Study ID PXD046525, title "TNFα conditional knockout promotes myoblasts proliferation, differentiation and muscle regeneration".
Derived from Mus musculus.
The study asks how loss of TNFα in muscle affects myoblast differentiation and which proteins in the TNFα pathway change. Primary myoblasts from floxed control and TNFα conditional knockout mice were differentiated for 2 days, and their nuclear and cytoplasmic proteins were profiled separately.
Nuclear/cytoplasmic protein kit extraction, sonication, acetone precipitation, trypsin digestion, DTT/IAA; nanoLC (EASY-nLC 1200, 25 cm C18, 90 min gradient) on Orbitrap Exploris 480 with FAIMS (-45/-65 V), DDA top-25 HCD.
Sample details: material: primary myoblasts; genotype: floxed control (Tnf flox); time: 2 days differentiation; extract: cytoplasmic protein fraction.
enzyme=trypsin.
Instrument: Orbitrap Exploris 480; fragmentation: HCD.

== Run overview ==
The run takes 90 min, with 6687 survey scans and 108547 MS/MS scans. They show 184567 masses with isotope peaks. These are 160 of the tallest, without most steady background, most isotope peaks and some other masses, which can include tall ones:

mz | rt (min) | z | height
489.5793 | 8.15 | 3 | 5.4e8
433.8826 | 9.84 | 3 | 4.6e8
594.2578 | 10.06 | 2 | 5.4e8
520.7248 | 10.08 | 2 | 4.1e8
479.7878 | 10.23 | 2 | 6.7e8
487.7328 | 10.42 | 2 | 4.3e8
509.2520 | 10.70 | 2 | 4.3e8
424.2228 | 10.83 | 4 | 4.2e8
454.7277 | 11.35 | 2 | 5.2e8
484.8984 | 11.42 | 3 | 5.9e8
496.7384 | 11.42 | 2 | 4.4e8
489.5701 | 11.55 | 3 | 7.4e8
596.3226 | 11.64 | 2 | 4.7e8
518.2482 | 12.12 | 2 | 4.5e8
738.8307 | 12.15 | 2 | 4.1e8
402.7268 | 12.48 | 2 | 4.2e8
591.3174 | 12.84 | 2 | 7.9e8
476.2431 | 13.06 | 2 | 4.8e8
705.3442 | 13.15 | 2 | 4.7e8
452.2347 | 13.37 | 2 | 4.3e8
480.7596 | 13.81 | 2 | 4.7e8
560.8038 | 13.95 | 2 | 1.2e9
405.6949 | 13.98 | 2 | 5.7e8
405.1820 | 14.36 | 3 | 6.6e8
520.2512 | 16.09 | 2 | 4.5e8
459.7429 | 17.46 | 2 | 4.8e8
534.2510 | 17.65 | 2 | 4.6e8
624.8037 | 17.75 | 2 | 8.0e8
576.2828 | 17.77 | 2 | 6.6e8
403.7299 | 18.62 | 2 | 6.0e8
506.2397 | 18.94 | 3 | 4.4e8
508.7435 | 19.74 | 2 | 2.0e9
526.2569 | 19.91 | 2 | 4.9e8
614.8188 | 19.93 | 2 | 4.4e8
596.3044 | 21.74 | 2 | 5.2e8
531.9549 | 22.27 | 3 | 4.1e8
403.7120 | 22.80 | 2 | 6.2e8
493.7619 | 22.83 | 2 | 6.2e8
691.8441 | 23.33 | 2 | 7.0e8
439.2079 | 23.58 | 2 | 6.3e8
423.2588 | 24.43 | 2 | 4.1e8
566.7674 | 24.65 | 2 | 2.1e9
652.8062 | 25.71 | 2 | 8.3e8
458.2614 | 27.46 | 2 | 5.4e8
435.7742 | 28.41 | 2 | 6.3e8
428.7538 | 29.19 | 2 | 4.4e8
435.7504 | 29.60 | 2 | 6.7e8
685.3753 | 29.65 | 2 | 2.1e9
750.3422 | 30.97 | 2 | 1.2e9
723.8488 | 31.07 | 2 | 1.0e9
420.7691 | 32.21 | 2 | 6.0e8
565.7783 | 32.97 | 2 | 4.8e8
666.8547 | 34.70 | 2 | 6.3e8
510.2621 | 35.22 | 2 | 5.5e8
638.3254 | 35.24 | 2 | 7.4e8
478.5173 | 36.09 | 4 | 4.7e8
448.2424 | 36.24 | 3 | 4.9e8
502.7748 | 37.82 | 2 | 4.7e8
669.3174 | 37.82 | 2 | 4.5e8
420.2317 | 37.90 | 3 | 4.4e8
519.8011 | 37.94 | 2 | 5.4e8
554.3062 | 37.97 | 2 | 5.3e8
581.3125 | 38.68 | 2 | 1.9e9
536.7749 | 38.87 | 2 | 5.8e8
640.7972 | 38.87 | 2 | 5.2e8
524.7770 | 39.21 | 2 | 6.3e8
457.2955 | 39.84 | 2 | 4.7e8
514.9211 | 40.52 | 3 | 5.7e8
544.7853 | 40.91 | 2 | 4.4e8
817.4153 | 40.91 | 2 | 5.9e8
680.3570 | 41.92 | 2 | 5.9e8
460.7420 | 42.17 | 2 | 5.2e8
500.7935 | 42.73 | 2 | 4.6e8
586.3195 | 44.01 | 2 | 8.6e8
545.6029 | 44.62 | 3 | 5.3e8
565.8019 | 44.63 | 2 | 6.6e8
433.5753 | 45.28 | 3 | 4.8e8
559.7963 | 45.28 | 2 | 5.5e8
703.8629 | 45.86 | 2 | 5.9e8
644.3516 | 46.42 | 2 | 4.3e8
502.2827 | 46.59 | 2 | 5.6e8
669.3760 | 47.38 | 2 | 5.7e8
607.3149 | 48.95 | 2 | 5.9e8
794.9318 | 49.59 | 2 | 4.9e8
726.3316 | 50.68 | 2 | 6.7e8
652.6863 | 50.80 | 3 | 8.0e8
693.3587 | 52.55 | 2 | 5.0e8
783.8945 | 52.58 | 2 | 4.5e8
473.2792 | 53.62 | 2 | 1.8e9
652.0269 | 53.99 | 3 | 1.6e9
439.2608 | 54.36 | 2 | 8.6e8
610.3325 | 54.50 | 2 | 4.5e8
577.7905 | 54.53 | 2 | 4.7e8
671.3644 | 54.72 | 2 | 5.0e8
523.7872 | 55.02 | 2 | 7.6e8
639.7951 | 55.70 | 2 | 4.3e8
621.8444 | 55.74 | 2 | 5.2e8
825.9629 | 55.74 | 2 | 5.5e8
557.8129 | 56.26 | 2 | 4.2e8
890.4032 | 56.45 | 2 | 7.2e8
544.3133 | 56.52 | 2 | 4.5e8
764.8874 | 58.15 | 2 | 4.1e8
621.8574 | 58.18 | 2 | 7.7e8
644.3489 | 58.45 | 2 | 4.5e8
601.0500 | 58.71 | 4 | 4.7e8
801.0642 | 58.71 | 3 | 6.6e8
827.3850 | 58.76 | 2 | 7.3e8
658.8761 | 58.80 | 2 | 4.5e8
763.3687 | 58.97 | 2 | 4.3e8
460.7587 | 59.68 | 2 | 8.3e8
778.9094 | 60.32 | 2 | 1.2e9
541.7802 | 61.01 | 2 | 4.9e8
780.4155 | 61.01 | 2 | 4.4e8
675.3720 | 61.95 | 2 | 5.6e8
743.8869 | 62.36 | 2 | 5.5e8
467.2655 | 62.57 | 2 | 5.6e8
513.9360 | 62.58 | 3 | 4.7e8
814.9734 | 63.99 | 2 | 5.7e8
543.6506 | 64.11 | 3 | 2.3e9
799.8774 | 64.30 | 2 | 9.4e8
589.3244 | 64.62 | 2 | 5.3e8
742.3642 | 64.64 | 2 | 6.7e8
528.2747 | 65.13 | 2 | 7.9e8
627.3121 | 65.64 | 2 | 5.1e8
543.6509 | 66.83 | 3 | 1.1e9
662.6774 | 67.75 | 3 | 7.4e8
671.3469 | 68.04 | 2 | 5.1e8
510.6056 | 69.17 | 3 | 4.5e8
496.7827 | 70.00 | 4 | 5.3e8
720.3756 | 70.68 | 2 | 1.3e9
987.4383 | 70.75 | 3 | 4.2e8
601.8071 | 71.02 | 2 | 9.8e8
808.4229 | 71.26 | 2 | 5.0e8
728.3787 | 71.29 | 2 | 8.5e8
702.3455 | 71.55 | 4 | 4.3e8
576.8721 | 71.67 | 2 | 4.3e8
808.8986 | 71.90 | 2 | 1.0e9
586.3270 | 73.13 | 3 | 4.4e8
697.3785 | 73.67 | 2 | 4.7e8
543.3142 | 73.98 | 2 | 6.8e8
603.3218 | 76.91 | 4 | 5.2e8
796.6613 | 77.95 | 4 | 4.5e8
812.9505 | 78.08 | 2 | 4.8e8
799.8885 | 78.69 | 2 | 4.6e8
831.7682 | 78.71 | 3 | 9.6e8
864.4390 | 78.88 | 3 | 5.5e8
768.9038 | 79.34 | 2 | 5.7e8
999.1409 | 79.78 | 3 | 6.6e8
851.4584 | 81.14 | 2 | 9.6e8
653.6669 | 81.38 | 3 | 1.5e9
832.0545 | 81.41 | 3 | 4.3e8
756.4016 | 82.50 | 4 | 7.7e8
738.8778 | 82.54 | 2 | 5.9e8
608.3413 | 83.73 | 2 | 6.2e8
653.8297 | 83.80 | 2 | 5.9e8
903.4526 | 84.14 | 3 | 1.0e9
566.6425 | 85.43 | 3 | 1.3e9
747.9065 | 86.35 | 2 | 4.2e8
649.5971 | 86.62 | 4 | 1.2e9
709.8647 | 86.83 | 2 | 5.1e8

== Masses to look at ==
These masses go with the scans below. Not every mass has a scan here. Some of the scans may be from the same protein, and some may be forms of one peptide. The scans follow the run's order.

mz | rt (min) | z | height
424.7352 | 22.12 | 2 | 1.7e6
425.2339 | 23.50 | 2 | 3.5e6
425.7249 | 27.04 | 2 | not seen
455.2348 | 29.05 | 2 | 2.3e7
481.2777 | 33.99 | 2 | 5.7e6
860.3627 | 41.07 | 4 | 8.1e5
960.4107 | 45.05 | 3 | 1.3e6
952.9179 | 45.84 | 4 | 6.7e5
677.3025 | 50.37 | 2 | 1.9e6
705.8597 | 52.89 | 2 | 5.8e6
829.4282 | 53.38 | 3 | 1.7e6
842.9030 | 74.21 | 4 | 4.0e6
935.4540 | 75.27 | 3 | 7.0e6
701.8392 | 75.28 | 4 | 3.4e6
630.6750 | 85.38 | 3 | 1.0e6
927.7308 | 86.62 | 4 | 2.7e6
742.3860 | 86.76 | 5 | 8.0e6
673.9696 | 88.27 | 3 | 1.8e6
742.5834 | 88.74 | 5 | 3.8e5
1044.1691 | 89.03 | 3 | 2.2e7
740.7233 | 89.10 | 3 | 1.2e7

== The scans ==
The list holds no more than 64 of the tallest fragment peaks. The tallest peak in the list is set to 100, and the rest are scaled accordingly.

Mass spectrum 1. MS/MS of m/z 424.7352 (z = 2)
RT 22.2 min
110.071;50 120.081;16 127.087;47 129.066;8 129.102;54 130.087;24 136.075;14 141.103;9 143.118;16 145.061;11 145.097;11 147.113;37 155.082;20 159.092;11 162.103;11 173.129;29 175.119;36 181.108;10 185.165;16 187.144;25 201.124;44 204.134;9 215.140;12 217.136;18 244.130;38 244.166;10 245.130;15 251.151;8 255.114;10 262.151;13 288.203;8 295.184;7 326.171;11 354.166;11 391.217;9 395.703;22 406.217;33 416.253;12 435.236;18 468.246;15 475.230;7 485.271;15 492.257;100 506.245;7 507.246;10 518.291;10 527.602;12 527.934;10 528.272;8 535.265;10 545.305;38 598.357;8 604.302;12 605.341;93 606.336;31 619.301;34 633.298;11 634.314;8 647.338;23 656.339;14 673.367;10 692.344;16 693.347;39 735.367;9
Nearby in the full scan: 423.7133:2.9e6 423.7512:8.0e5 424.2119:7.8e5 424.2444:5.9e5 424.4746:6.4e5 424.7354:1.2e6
Top candidate: SGVIGPYR (98%)
Source protein: Laminin subunit beta-1 (Lamb1, P02469)
Marked peaks: 492.257 -> y4; 605.341 -> y5; 244.130 -> b3; 175.119 -> y1; 435.236 -> y3; 656.339 -> b7-H2O; 136.075 -> immonium Y; 145.061 -> b2; 475.230 -> y4-NH3

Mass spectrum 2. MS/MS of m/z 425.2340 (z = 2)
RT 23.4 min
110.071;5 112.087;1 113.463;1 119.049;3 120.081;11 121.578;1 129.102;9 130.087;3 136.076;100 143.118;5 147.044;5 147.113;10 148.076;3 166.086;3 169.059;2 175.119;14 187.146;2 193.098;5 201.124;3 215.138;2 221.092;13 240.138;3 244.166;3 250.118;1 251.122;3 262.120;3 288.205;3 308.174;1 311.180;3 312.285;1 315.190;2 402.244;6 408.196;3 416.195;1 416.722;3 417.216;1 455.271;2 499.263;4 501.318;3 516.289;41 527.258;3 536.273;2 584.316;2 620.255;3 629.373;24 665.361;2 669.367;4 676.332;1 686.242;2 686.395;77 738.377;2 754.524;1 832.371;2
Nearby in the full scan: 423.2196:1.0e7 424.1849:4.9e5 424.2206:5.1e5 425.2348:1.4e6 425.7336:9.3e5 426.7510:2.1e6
Top candidate: YGINNIR (99%)
Source protein: Phenylalanine--tRNA ligase alpha subunit (Farsa, Q8C0C7)
Marked peaks: 136.076 -> immonium Y; 686.395 -> y6; 516.289 -> y4; 629.373 -> y5; 175.119 -> y1; 221.092 -> b2; 402.244 -> y3; 193.098 -> a2; 669.367 -> y6-NH3; 499.263 -> y4-NH3; 288.205 -> y2; 416.722 -> precursor-NH3^2; 315.190 -> y5^2; 112.087 -> immonium R-NH3

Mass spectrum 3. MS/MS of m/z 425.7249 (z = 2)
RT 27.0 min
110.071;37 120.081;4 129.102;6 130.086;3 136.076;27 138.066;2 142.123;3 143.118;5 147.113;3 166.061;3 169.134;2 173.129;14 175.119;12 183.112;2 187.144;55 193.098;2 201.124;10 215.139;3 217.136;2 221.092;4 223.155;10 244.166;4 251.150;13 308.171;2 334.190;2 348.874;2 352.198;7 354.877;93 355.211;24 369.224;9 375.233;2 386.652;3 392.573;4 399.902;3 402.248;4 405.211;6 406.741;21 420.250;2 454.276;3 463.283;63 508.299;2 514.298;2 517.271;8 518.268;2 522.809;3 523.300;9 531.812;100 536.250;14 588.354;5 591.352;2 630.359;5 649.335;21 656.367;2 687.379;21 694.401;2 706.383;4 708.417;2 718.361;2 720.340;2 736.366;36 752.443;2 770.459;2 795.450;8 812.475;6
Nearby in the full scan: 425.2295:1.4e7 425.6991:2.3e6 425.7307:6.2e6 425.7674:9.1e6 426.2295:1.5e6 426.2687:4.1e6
Against scan 2, this peptide measures about 0.98 Da heavier. Shared peaks include scan 2's b2, y1 and y3. Moved by the same mass: that scan's y4 to 517.271, y5 to 630.359, y6 to 687.379.
Top candidate: YGIN[+0.9840]NIR (80%)
Source protein: Phenylalanine--tRNA ligase alpha subunit (Farsa, Q8C0C7), if the peptide is right
Marked peaks: 136.076 -> immonium Y; 687.379 -> y6; 175.119 -> y1; 517.271 -> y4; 630.359 -> y5; 402.248 -> y3; 221.092 -> b2; 193.098 -> a2

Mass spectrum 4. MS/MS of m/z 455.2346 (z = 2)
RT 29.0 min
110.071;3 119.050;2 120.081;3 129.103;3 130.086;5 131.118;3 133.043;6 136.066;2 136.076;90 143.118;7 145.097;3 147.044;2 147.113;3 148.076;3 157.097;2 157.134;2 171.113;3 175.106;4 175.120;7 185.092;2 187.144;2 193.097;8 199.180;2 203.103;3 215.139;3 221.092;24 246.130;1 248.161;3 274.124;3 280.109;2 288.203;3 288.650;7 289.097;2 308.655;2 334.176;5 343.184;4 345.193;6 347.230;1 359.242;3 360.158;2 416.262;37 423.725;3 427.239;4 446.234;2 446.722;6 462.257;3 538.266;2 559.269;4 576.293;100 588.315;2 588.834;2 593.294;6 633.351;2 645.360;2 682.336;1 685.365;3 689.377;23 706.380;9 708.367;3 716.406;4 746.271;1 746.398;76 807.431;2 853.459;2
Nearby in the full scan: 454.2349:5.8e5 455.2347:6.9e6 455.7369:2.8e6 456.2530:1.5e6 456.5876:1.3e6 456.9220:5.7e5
Top candidate: YGIC[+57.0215]GAIR (99%)
Source protein: Small ribosomal subunit protein eS21 (Rps21, Q9CQR2)
Marked peaks: 576.293 -> y5; 136.076 -> immonium Y; 746.398 -> y7; 416.262 -> y4; 221.092 -> b2; 689.377 -> y6; 193.097 -> a2; 288.650 -> y5^2; 143.118 -> internal GI-CO; 175.120 -> y1; 133.043 -> immonium C(cam); 345.193 -> y6^2; 446.722 -> precursor-NH3^2; 334.176 -> b3; 559.269 -> y5-NH3; 288.203 -> y2; 274.124 -> internal IC[+57.0215]; 359.242 -> y3; 171.113 -> internal GI; 289.097 -> internal C[+57.0215]GA; 446.234 -> precursor-H2O^2

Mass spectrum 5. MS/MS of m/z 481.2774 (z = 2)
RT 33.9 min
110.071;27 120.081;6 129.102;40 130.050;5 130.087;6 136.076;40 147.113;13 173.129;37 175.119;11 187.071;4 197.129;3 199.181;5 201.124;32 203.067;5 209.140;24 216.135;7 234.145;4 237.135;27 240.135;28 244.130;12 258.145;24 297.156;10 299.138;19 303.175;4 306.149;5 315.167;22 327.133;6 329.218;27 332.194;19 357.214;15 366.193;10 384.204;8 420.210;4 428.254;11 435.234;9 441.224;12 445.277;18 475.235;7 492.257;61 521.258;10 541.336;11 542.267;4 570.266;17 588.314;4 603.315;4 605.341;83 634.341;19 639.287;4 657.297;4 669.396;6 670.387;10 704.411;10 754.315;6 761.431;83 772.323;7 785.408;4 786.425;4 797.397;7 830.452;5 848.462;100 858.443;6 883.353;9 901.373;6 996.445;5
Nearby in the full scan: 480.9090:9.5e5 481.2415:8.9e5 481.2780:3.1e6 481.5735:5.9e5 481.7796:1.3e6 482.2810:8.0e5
Compared with scan 1, the neutral mass is about 113.08 Da heavier. Recurring here: scan 1's y1, y3, y4 and y5. Shifted by that mass: scan 1's b2 to 258.145 (b3 here), b3 to 357.214 (b4 here).
Top candidate: ISGVIGPYR (99%)
Source protein: Laminin subunit beta-1 (Lamb1, P02469)
Marked peaks: 848.462 -> y8; 605.341 -> y5; 761.431 -> y7; 492.257 -> y4; 136.076 -> immonium Y; 173.129 -> a2; 201.124 -> b2; 240.135 -> b3-H2O; 329.218 -> a4; 258.145 -> b3; 357.214 -> b4; 244.130 -> internal SGV; 175.119 -> y1; 704.411 -> y6; 435.234 -> y3; 475.235 -> y4-NH3; 830.452 -> y8-H2O; 588.314 -> y5-NH3; 303.175 -> y5^2

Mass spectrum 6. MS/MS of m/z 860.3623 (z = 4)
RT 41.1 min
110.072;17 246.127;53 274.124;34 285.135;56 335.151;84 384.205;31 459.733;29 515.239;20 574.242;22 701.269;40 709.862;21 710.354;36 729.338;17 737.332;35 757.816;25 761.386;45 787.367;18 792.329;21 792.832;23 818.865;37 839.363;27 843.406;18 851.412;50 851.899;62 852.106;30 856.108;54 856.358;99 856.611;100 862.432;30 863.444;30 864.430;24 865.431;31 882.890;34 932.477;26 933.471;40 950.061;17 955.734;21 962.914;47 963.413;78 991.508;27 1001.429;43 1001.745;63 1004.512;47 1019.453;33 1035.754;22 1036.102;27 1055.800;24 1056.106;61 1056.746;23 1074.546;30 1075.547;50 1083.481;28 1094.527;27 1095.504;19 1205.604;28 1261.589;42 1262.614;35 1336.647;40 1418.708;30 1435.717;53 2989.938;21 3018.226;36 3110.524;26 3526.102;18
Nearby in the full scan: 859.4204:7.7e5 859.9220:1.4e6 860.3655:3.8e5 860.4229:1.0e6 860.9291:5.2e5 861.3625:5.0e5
Top candidate: C[+57.0215]LYHTEGDHC[+57.0215]QLC[+57.0215]QYGYYGDALRQDC[+57.0215]R (90%)
Source protein: Laminin subunit beta-1 (Lamb1, P02469)
Marked peaks: 856.611 -> precursor-NH3^4 iso2; 856.358 -> precursor-NH3^4 iso1; 335.151 -> y2; 963.413 -> y15^2 iso1; 856.108 -> precursor-NH3^4; 246.127 -> a2; 962.914 -> y15^2; 1001.429 -> y24^3; 701.269 -> b11^2; 818.865 -> y13^2; 737.332 -> y12^2; 882.890 -> y14^2; 274.124 -> b2; 1019.453 -> y16^2; 459.733 -> y7^2; 1083.481 -> y17^2; 757.816 -> b12^2; 574.242 -> b4; 955.734 -> y23^3; 110.072 -> immonium H

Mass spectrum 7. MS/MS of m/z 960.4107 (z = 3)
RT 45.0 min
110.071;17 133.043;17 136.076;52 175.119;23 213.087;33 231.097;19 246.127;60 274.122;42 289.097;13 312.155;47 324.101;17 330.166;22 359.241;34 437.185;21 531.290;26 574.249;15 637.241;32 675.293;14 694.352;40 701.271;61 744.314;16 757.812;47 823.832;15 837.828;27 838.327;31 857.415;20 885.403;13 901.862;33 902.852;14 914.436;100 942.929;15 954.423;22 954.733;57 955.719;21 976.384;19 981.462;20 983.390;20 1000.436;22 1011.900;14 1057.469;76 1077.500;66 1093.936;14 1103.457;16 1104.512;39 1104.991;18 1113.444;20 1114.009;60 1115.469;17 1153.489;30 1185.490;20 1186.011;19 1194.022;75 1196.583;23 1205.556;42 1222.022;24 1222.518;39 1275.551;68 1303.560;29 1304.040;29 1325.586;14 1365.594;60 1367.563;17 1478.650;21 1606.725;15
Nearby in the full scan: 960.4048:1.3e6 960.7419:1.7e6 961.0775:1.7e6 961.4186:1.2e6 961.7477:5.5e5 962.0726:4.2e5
Against scan 6, this peptide measures about 559.21 Da lighter. Shared peaks include scan 6's b2, b4, b11^2 and b12^2.
Top candidate: C[+57.0215]LYHTEGDHC[+57.0215]QLC[+57.0215]QYGYYGDALR (90%)
Source protein: Laminin subunit beta-1 (Lamb1, P02469)
Marked peaks: 914.436 -> y8; 1077.500 -> y9; 701.271 -> b11^2; 1365.594 -> y11; 246.127 -> a2; 954.733 -> precursor-NH3^3; 136.076 -> immonium Y; 757.812 -> b12^2; 274.122 -> b2; 1205.556 -> y10; 694.352 -> y6; 1222.518 -> y20^2 iso1; 359.241 -> y3; 213.087 -> internal TE-H2O; 901.862 -> b14^2; 637.241 -> b10^2; 838.327 -> b13^2 iso1; 1153.489 -> y19^2; 837.828 -> b13^2; 531.290 -> y5; 1222.022 -> y20^2; 175.119 -> y1; 437.185 -> b3; 983.390 -> b15^2; 1113.444 -> b9; 857.415 -> y7; 976.384 -> b8; 231.097 -> internal TE; 110.071 -> immonium H; 133.043 -> a1; 574.249 -> b4; 1606.725 -> y13; 1011.900 -> b16^2; 675.293 -> b5; 289.097 -> internal C[+57.0215]Q

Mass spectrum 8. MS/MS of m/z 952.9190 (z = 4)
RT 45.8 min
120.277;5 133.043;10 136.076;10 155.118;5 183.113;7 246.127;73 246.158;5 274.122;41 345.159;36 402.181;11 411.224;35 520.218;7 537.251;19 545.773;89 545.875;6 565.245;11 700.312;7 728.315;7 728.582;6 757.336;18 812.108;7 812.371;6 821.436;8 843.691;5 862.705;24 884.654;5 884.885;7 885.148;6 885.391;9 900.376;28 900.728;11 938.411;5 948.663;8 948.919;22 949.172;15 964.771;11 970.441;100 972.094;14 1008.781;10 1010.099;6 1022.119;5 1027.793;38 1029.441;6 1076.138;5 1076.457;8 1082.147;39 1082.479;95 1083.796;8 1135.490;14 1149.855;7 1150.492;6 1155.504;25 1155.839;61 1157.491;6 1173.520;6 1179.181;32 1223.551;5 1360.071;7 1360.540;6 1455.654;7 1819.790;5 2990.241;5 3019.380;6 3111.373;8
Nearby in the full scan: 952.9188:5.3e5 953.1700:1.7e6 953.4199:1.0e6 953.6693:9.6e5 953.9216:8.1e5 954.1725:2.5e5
Top candidate: C[+57.0215]LAGYYGDPIIGSGDHC[+57.0215]RPC[+57.0215]PC[+57.0215]PDGPDSGRQFAR (90%)
Source protein: Laminin subunit beta-1 (Lamb1, P02469)
Marked peaks: 970.441 -> y26^3; 1082.479 -> y29^3 iso1; 545.773 -> y10^2; 246.127 -> a2; 1155.839 -> y31^3 iso1; 274.122 -> b2; 1082.147 -> y29^3; 1027.793 -> y28^3; 345.159 -> b3; 411.224 -> y7^2; 1179.181 -> y32^3; 1155.504 -> y31^3; 862.705 -> y23^3; 948.919 -> precursor-NH3^4 iso1; 537.251 -> y10-NH3^2; 757.336 -> y19^3; 949.172 -> precursor-NH3^4 iso2; 1135.490 -> y19^2; 565.245 -> b5; 402.181 -> b4; 1008.781 -> y27^3; 136.076 -> immonium Y; 133.043 -> a1; 948.663 -> precursor-NH3^4; 821.436 -> y7; 728.315 -> b6; 700.312 -> a6; 1360.071 -> b24^2; 246.158 -> y2; 843.691 -> y22^3

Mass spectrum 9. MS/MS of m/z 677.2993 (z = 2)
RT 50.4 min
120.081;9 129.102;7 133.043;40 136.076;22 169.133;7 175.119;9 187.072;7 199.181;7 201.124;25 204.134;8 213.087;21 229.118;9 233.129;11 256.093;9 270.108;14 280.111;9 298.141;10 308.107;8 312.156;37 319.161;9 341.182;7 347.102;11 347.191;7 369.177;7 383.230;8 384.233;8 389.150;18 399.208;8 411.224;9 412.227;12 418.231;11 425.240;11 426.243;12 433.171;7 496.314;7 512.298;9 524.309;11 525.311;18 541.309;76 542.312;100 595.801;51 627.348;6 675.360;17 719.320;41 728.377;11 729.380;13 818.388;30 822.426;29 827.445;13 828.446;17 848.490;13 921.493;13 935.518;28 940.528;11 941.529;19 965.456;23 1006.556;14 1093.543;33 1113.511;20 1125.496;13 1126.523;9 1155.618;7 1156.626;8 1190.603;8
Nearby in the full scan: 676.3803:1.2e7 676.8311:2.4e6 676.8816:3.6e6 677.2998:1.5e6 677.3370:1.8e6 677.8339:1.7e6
Top candidate: DLC[+57.0215]FVGEDVDGK (90%)
Source protein: CTP synthase 2 (Ctps2, P70303)
Marked peaks: 719.320 -> y7; 133.043 -> immonium C(cam); 818.388 -> y8; 201.124 -> a2; 965.456 -> y9; 389.150 -> b3; 1125.496 -> y10; 418.231 -> y4; 229.118 -> b2; 120.081 -> immonium F; 319.161 -> y3; 204.134 -> y2; 129.102 -> y1-H2O

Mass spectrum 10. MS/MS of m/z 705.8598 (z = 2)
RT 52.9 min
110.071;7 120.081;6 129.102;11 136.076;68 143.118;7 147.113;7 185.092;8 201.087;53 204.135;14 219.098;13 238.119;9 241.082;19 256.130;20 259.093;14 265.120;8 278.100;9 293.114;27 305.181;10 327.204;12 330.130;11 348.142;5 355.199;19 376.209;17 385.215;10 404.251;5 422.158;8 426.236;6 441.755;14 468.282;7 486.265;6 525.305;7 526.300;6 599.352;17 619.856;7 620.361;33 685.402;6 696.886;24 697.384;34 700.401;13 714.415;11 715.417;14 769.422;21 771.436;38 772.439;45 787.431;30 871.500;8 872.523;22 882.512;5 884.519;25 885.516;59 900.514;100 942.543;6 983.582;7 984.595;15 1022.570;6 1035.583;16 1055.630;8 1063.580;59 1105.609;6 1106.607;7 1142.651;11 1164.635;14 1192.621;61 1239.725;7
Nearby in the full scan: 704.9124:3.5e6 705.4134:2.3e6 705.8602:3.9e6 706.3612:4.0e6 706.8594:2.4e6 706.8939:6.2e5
Top candidate: unassigned
A peptide near this m/z would explain some peaks: VAPSAVLGPNVSIGK [z=2] - 147.113 -> y1; 204.135 -> y2; 355.199 -> b4; 404.251 -> y4; 426.236 -> b5; 525.305 -> b6; 714.415 -> y7; 771.436 -> y8; 884.519 -> y9; 983.582 -> y10

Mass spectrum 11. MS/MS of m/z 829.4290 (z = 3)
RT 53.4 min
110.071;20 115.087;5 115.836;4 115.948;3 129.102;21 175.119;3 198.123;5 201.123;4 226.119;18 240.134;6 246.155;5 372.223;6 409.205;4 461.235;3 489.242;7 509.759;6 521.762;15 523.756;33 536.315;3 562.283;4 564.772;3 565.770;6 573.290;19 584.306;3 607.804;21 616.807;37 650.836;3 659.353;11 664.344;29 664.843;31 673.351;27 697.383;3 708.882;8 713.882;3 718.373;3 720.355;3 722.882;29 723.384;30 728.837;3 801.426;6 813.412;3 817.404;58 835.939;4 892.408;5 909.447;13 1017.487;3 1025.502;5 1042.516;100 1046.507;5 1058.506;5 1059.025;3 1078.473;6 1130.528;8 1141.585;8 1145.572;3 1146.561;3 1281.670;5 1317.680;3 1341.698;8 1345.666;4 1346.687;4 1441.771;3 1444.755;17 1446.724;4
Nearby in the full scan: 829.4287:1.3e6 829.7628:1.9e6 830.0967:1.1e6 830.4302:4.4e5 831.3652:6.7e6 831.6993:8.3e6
Top candidate: KENFYNIHVSLVPQPSATGEQK (90%)
Source protein: CTP synthase 2 (Ctps2, P70303)
Marked peaks: 1042.516 -> y10; 817.404 -> y8; 616.807 -> b10^2; 523.756 -> b8^2; 664.843 -> b11-H2O^2 iso1; 723.384 -> b12^2 iso1; 722.882 -> b12^2; 664.344 -> b11-H2O^2; 673.351 -> b11^2; 607.804 -> b10-H2O^2; 129.102 -> y1-H2O; 110.071 -> immonium H; 573.290 -> b9^2; 226.119 -> internal PQ; 1444.755 -> b12; 521.762 -> y10^2; 909.447 -> b7; 1141.585 -> y11; 1341.698 -> y13; 240.134 -> b2-H2O; 1046.507 -> b8; 198.123 -> internal PQ-CO; 562.283 -> y5; 201.123 -> internal SL; 409.205 -> y8^2; 461.235 -> y4; 713.882 -> b12-H2O^2; 1145.572 -> b9; 720.355 -> y7; 564.772 -> b9-NH3^2

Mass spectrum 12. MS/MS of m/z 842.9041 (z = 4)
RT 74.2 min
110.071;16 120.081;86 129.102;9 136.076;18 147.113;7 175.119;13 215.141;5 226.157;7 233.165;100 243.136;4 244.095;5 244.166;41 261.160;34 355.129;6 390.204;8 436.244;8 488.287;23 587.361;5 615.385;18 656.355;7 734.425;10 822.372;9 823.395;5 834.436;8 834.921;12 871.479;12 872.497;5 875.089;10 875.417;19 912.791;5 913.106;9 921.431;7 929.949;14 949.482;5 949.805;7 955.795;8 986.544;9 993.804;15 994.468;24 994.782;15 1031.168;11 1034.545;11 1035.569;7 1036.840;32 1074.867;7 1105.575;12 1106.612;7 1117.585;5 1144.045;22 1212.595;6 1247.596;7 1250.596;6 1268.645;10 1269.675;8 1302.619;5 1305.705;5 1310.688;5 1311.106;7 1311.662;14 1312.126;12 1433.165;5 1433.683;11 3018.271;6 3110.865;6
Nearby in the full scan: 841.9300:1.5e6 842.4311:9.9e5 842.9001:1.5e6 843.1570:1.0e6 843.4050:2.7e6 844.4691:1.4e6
Top candidate: FLEDQIAQHPETTPSENYYAYHFVPFPK (99%)
Source protein: Manganese-dependent ADP-ribose/CDP-alcohol diphosphatase (Adprm, Q99KS6)
Marked peaks: 233.165 -> a2; 120.081 -> immonium F; 244.166 -> y2; 261.160 -> b2; 488.287 -> y4; 1144.045 -> y19^2; 875.417 -> y22^3 iso1; 136.076 -> immonium Y; 110.071 -> immonium H; 993.804 -> y25^3; 929.949 -> y15^2; 1105.575 -> y9; 871.479 -> y7; 1312.126 -> y22^2; 1034.545 -> y8; 734.425 -> y6; 1268.645 -> y10; 875.089 -> y22^3; 129.102 -> y1-H2O; 436.244 -> y7^2; 390.204 -> b3; 921.431 -> y15-NH3^2; 226.157 -> y2-H2O; 147.113 -> y1; 587.361 -> y5; 244.095 -> internal DQ; 912.791 -> y23^3; 215.141 -> internal LE-CO; 243.136 -> internal LE

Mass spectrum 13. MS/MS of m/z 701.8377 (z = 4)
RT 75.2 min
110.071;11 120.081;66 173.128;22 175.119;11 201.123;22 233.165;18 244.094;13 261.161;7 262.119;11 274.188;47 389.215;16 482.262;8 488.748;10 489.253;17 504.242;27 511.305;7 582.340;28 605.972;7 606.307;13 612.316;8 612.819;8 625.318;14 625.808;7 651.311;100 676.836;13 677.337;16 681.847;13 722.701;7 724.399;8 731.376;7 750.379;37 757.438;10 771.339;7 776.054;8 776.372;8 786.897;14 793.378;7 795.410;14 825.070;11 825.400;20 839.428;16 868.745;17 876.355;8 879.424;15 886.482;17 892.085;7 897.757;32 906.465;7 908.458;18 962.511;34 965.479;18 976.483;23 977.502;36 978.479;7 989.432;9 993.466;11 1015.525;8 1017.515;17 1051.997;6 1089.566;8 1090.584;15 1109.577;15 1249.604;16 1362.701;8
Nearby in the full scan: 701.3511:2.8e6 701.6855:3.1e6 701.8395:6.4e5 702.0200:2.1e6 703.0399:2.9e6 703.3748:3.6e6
Top candidate: ISMFC[+57.0215]HVNPEQVIC[+57.0215]IHDVSSIYR (99%)
Source protein: CTP synthase 2 (Ctps2, P70303)
Marked peaks: 120.081 -> immonium F; 897.757 -> y22^3; 976.483 -> y8; 201.123 -> b2; 173.128 -> a2; 825.400 -> y20^3 iso1; 965.479 -> y16^2; 908.458 -> y15^2; 868.745 -> y21^3; 1249.604 -> y10; 839.428 -> y7; 795.410 -> y13^2; 786.897 -> y13-NH3^2; 681.847 -> y11^2; 606.307 -> y15^3 iso1; 110.071 -> immonium H; 175.119 -> y1; 825.070 -> y20^3; 488.748 -> y8^2; 989.432 -> b8; 724.399 -> y6; 1089.566 -> y9; 1362.701 -> y11; 731.376 -> y12^2; 722.701 -> y18^3; 605.972 -> y15^3

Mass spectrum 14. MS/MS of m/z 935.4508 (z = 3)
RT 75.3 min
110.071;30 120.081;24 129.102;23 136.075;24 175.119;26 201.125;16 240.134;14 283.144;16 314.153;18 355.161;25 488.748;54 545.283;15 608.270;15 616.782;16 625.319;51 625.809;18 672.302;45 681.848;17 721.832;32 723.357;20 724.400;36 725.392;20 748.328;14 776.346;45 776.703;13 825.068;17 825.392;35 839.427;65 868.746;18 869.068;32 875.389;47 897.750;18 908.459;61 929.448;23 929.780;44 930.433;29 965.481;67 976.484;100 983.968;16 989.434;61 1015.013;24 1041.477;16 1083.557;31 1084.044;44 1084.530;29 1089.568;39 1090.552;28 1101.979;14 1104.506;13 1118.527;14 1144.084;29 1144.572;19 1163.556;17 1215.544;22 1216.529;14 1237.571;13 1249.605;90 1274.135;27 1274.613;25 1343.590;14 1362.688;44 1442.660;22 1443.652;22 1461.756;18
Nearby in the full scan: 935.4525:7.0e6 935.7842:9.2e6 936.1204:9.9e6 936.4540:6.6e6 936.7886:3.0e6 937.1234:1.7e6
Same neutral mass as scan 13, in a different charge state and at about the same time. The peaks in common include scan 13's y9, y10, y11, y11^2, y15^2, y16^2, y20^3 and y21^3.
Top candidate: ISMFC[+57.0215]HVNPEQVIC[+57.0215]IHDVSSIYR (99%)
Source protein: CTP synthase 2 (Ctps2, P70303)
Marked peaks: 976.484 -> y8; 1249.605 -> y10; 965.481 -> y16^2; 839.427 -> y7; 908.459 -> y15^2; 989.434 -> b8; 488.748 -> y8^2; 875.389 -> b7; 672.302 -> b11^2; 1362.688 -> y11; 929.780 -> precursor-NH3^3; 1089.568 -> y9; 724.400 -> y6; 721.832 -> b12^2; 110.071 -> immonium H; 175.119 -> y1; 355.161 -> internal PEQ; 1015.013 -> y17^2; 136.075 -> immonium Y; 120.081 -> immonium F; 929.448 -> precursor-H2O^3; 1443.652 -> b12 iso1; 1442.660 -> b12; 314.153 -> b3-H2O; 868.746 -> y21^3; 1461.756 -> y12; 825.068 -> y20^3; 681.848 -> y11^2; 1163.556 -> y19^2; 201.125 -> b2; 545.283 -> y9^2; 608.270 -> b10^2; 1343.590 -> b11

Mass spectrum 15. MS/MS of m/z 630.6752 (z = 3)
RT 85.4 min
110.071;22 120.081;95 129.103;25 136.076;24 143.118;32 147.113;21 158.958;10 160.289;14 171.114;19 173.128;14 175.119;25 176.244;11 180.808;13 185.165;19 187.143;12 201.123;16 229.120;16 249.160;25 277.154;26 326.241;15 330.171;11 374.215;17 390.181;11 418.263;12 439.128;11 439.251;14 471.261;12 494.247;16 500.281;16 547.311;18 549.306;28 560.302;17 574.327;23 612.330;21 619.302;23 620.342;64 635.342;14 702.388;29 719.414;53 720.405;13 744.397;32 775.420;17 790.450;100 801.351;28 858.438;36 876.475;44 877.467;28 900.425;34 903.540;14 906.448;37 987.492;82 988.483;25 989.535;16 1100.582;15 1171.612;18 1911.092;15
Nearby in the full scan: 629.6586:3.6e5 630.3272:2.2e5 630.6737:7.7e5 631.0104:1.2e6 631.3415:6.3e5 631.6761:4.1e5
Top candidate: KLEEMINELAVAMTAVK (99%)
Source protein: Transmembrane emp24 domain-containing protein 2 (Tmed2, Q9R0Q3)
Marked peaks: 790.450 -> y8; 987.492 -> b8; 620.342 -> y6; 719.414 -> y7; 858.438 -> b7; 744.397 -> b6; 702.388 -> y7-NH3; 549.306 -> y5; 129.103 -> y1-H2O; 147.113 -> y1; 1171.612 -> b10; 201.123 -> y4-NH3^2; 494.247 -> b8^2; 500.281 -> b4; 1100.582 -> b9; 903.540 -> y9; 418.263 -> y4

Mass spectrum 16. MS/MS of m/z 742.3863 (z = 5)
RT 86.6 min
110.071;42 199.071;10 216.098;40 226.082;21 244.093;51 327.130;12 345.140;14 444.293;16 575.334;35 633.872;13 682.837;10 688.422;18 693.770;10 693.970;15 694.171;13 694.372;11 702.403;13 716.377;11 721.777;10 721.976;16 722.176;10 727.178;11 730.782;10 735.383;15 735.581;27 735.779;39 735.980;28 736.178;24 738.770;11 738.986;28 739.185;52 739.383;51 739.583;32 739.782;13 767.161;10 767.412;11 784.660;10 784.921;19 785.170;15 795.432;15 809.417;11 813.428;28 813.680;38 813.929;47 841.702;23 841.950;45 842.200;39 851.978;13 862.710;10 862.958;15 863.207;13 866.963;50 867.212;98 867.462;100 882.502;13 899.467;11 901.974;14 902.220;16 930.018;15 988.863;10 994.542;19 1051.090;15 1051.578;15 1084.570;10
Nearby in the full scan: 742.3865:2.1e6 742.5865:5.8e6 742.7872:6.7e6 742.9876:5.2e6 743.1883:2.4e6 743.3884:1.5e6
Top candidate: NETLDATHLAEFHQIEGVIADHGLTLGHLMGVLR (90%)
Source protein: Phenylalanine--tRNA ligase alpha subunit (Farsa, Q8C0C7)
Marked peaks: 739.185 -> precursor-NH3^5 iso1; 739.383 -> precursor-NH3^5 iso2; 244.093 -> b2; 110.071 -> immonium H; 216.098 -> a2; 575.334 -> y5; 739.583 -> precursor-NH3^5 iso3; 738.986 -> precursor-NH3^5; 226.082 -> b2-H2O; 994.542 -> y19^2; 688.422 -> y6; 444.293 -> y4; 1051.090 -> y20^2; 930.018 -> y18^2; 795.432 -> y15^2; 693.970 -> y32^5 iso1; 345.140 -> b3; 702.403 -> y13^2; 694.171 -> y32^5 iso2; 851.978 -> y16^2; 633.872 -> y12^2; 882.502 -> y8; 327.130 -> b3-H2O; 694.372 -> y32^5 iso3; 693.770 -> y32^5

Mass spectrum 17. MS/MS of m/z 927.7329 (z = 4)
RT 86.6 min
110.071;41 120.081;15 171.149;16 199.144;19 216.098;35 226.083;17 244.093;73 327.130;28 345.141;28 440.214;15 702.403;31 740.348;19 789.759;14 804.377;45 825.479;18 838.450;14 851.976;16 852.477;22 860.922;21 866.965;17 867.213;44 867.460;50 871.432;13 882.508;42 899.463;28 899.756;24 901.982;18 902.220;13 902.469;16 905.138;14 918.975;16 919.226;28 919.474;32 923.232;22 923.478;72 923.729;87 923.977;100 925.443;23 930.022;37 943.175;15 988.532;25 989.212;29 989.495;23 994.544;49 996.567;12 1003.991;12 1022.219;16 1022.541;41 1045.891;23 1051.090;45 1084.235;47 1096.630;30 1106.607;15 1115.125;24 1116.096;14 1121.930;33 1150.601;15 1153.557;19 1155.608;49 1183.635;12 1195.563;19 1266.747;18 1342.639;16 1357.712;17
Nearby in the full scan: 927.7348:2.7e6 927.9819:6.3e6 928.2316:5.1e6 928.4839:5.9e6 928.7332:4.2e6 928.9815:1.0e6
Same neutral mass as scan 16, in a different charge state and at about the same time. Recurring here: scan 16's b2, b3, y8, y13^2, y16^2, y18^2, y19^2 and y20^2.
Top candidate: NETLDATHLAEFHQIEGVIADHGLTLGHLMGVLR (99%)
Source protein: Phenylalanine--tRNA ligase alpha subunit (Farsa, Q8C0C7)
Marked peaks: 923.977 -> precursor-NH3^4 iso2; 923.729 -> precursor-NH3^4 iso1; 244.093 -> b2; 923.478 -> precursor-NH3^4; 867.460 -> y32^4 iso2; 1155.608 -> y32^3; 994.544 -> y19^2; 1084.235 -> y30^3; 1051.090 -> y20^2; 804.377 -> b14^2; 867.213 -> y32^4 iso1; 882.508 -> y8; 110.071 -> immonium H; 930.022 -> y18^2; 216.098 -> a2; 1121.930 -> y31^3; 702.403 -> y13^2; 1096.630 -> y10; 345.141 -> b3; 327.130 -> b3-H2O; 988.532 -> y27^3; 1115.125 -> y21^2; 1045.891 -> y29^3; 925.443 -> b16^2; 852.477 -> y16^2 iso1; 923.232 -> precursor-H2O^4; 860.922 -> b15^2; 740.348 -> b13^2; 1195.563 -> b11; 825.479 -> y7; 1266.747 -> y12; 866.965 -> y32^4; 226.083 -> b2-H2O; 1342.639 -> b12; 1022.219 -> y28^3; 851.976 -> y16^2; 440.214 -> b4-H2O; 1106.607 -> y21-NH3^2; 120.081 -> immonium F; 905.138 -> y25^3; 838.450 -> y23^3; 871.432 -> b24^3; 1183.635 -> y22^2

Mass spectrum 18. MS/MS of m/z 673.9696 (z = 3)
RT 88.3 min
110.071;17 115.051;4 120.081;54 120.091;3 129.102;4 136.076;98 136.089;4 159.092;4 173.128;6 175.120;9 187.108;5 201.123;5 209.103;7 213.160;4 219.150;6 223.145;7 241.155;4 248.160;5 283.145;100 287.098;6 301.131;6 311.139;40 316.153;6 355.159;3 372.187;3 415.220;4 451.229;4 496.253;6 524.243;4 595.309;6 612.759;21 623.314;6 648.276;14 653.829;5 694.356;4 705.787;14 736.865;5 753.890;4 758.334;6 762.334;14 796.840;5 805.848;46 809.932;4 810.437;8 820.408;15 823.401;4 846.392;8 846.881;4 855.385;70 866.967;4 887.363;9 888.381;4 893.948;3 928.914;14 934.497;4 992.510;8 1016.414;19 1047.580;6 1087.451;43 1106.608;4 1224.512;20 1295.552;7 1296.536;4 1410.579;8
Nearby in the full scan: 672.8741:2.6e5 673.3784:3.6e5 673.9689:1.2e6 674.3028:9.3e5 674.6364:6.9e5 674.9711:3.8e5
Top candidate: YFVSIDAHAEEC[+57.0215]FFER (99%)
Source protein: Transmembrane emp24 domain-containing protein 2 (Tmed2, Q9R0Q3)
Marked peaks: 283.145 -> a2; 136.076 -> immonium Y; 855.385 -> y14^2; 120.081 -> immonium F; 805.848 -> y13^2; 1087.451 -> y8; 311.139 -> b2; 612.759 -> y9^2; 1224.512 -> y9; 1016.414 -> y7; 110.071 -> immonium H; 928.914 -> y15^2; 762.334 -> y12^2; 705.787 -> y11^2; 648.276 -> y10^2; 175.120 -> y1; 887.363 -> y6; 1410.579 -> y11; 209.103 -> internal AH; 1295.552 -> y10; 173.128 -> internal SI-CO; 316.153 -> internal SID; 758.334 -> y5; 201.123 -> internal SI; 187.108 -> internal VS; 796.840 -> y13-H2O^2; 451.229 -> y3; 415.220 -> internal VSID

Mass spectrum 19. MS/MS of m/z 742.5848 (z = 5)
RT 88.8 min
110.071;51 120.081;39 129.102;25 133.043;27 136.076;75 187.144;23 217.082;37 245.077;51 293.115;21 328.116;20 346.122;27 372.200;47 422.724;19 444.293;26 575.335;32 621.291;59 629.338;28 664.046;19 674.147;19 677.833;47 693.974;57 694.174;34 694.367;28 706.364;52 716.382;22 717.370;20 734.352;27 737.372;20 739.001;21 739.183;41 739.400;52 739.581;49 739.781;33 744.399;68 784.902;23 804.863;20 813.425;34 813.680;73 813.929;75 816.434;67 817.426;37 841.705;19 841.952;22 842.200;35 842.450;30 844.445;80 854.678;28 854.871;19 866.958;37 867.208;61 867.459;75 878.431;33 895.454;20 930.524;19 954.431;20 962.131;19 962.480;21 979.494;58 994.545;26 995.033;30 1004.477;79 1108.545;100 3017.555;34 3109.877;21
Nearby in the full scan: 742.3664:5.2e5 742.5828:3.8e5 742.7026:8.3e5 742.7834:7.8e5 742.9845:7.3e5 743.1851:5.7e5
Compared with scan 17, the neutral mass is about 0.99 Da heavier. Shared peaks include scan 17's y19^2. Moved by the same mass, divided by the ion's charge: scan 17's b2 to 245.077, b3 to 346.122, b14^2 to 804.863.
Top candidate: N[+0.9840]ETLDATHLAEFHQIEGVIADHGLTLGHLMGVLR (60%)
Source protein: Phenylalanine--tRNA ligase alpha subunit (Farsa, Q8C0C7), if the peptide is right
Marked peaks: 245.077 -> b2; 110.071 -> immonium H; 739.183 -> precursor-NH3^5; 120.081 -> immonium F; 217.082 -> a2; 575.335 -> y5; 346.122 -> b3; 444.293 -> y4; 994.545 -> y19^2; 804.863 -> b14^2; 954.431 -> b17^2; 328.116 -> b3-H2O; 962.131 -> b27^3

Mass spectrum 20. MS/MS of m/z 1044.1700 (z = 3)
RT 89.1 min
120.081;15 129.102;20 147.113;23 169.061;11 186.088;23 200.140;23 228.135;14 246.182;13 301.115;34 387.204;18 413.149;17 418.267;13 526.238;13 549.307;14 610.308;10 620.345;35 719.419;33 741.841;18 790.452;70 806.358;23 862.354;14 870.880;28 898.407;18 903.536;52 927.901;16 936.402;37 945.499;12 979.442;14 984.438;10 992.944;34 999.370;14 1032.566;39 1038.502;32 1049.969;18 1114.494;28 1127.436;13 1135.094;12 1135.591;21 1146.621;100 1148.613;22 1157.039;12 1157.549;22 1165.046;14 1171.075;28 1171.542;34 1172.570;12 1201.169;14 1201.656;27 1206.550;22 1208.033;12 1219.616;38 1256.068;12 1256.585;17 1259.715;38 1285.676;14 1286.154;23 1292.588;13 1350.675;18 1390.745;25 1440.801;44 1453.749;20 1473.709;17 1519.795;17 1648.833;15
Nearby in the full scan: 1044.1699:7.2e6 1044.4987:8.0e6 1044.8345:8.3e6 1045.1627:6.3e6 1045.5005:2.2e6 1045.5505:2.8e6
Compared with scan 15, the neutral mass is about 1240.48 Da heavier. Recurring here: that scan's y1, y4, y5, y6, y7, y8 and y9. Shifted by that mass, divided by the ion's charge: that scan's b8^2 to 1114.494 (b19^2 here).
Top candidate: GQDMETEAHQNKLEEMINELAVAMTAVK (99%)
Source protein: Transmembrane emp24 domain-containing protein 2 (Tmed2, Q9R0Q3)
Marked peaks: 1146.621 -> y11; 790.452 -> y8; 903.536 -> y9; 1032.566 -> y10; 1259.715 -> y12; 936.402 -> b16^2; 620.345 -> y6; 301.115 -> b3; 992.944 -> b17^2; 719.419 -> y7; 1038.502 -> precursor-NH3^3; 1114.494 -> b19^2; 870.880 -> b15^2; 1390.745 -> y13; 186.088 -> b2; 147.113 -> y1; 200.140 -> internal IN-CO; 806.358 -> b14^2; 1206.550 -> b21^2; 1135.591 -> y20^2 iso1; 129.102 -> y1-H2O; 1049.969 -> b18^2; 741.841 -> b13^2; 1519.795 -> y14; 1648.833 -> y15; 228.135 -> internal IN; 549.307 -> y5; 1127.436 -> b10; 418.267 -> y4; 246.182 -> y2; 1256.068 -> b22^2; 1135.094 -> y20^2; 945.499 -> y17^2; 169.061 -> b2-NH3; 984.438 -> b17-NH3^2

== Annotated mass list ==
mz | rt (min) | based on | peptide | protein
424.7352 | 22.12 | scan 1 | SGVIGPYR | Lamb1
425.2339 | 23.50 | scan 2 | YGINNIR | Farsa
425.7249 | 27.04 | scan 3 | YGIN[+0.9840]NIR (uncertain) | Farsa, if the peptide is right
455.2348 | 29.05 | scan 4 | YGIC[+57.0215]GAIR | Rps21
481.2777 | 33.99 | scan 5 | ISGVIGPYR | Lamb1
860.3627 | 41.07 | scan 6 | C[+57.0215]LYHTEGDHC[+57.0215]QLC[+57.0215]QYGYYGDALRQDC[+57.0215]R | Lamb1
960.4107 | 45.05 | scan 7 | C[+57.0215]LYHTEGDHC[+57.0215]QLC[+57.0215]QYGYYGDALR | Lamb1
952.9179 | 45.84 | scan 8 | C[+57.0215]LAGYYGDPIIGSGDHC[+57.0215]RPC[+57.0215]PC[+57.0215]PDGPDSGRQFAR | Lamb1
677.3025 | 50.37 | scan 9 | DLC[+57.0215]FVGEDVDGK | Ctps2
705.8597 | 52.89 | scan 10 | unknown | -
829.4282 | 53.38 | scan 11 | KENFYNIHVSLVPQPSATGEQK | Ctps2
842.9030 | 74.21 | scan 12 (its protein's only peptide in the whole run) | FLEDQIAQHPETTPSENYYAYHFVPFPK | Adprm (rests on one peptide)
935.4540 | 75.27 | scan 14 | ISMFC[+57.0215]HVNPEQVIC[+57.0215]IHDVSSIYR | Ctps2
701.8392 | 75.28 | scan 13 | ISMFC[+57.0215]HVNPEQVIC[+57.0215]IHDVSSIYR | Ctps2
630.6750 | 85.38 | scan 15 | KLEEMINELAVAMTAVK | Tmed2
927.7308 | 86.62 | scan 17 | NETLDATHLAEFHQIEGVIADHGLTLGHLMGVLR | Farsa
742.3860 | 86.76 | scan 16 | NETLDATHLAEFHQIEGVIADHGLTLGHLMGVLR | Farsa
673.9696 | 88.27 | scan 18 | YFVSIDAHAEEC[+57.0215]FFER | Tmed2
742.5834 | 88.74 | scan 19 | N[+0.9840]ETLDATHLAEFHQIEGVIADHGLTLGHLMGVLR (uncertain) | Farsa, if the peptide is right
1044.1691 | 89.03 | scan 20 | GQDMETEAHQNKLEEMINELAVAMTAVK | Tmed2
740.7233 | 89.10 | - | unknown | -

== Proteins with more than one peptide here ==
- Scans 1, 5, 6, 7 and 8: 5 peptides of Laminin subunit beta-1 (Lamb1, P02469). These scans cover residues 898-931, 1000-1026 and 1209-1217 of its 1786 residues.
- Scans 2, 16 and 17: 2 peptides of Phenylalanine--tRNA ligase alpha subunit (Farsa, Q8C0C7). These scans cover residues 359-392 and 469-475 of its 508 residues. Scans 3 and 19 may belong here too.
- Scans 9, 11, 13 and 14: 3 peptides of CTP synthase 2 (Ctps2, P70303). These scans cover residues 172-193, 230-252 and 496-507 of its 586 residues.
- Scans 15, 18 and 20: 3 peptides of Transmembrane emp24 domain-containing protein 2 (Tmed2, Q9R0Q3). These scans cover residues 21-36 and 118-145 of its 201 residues.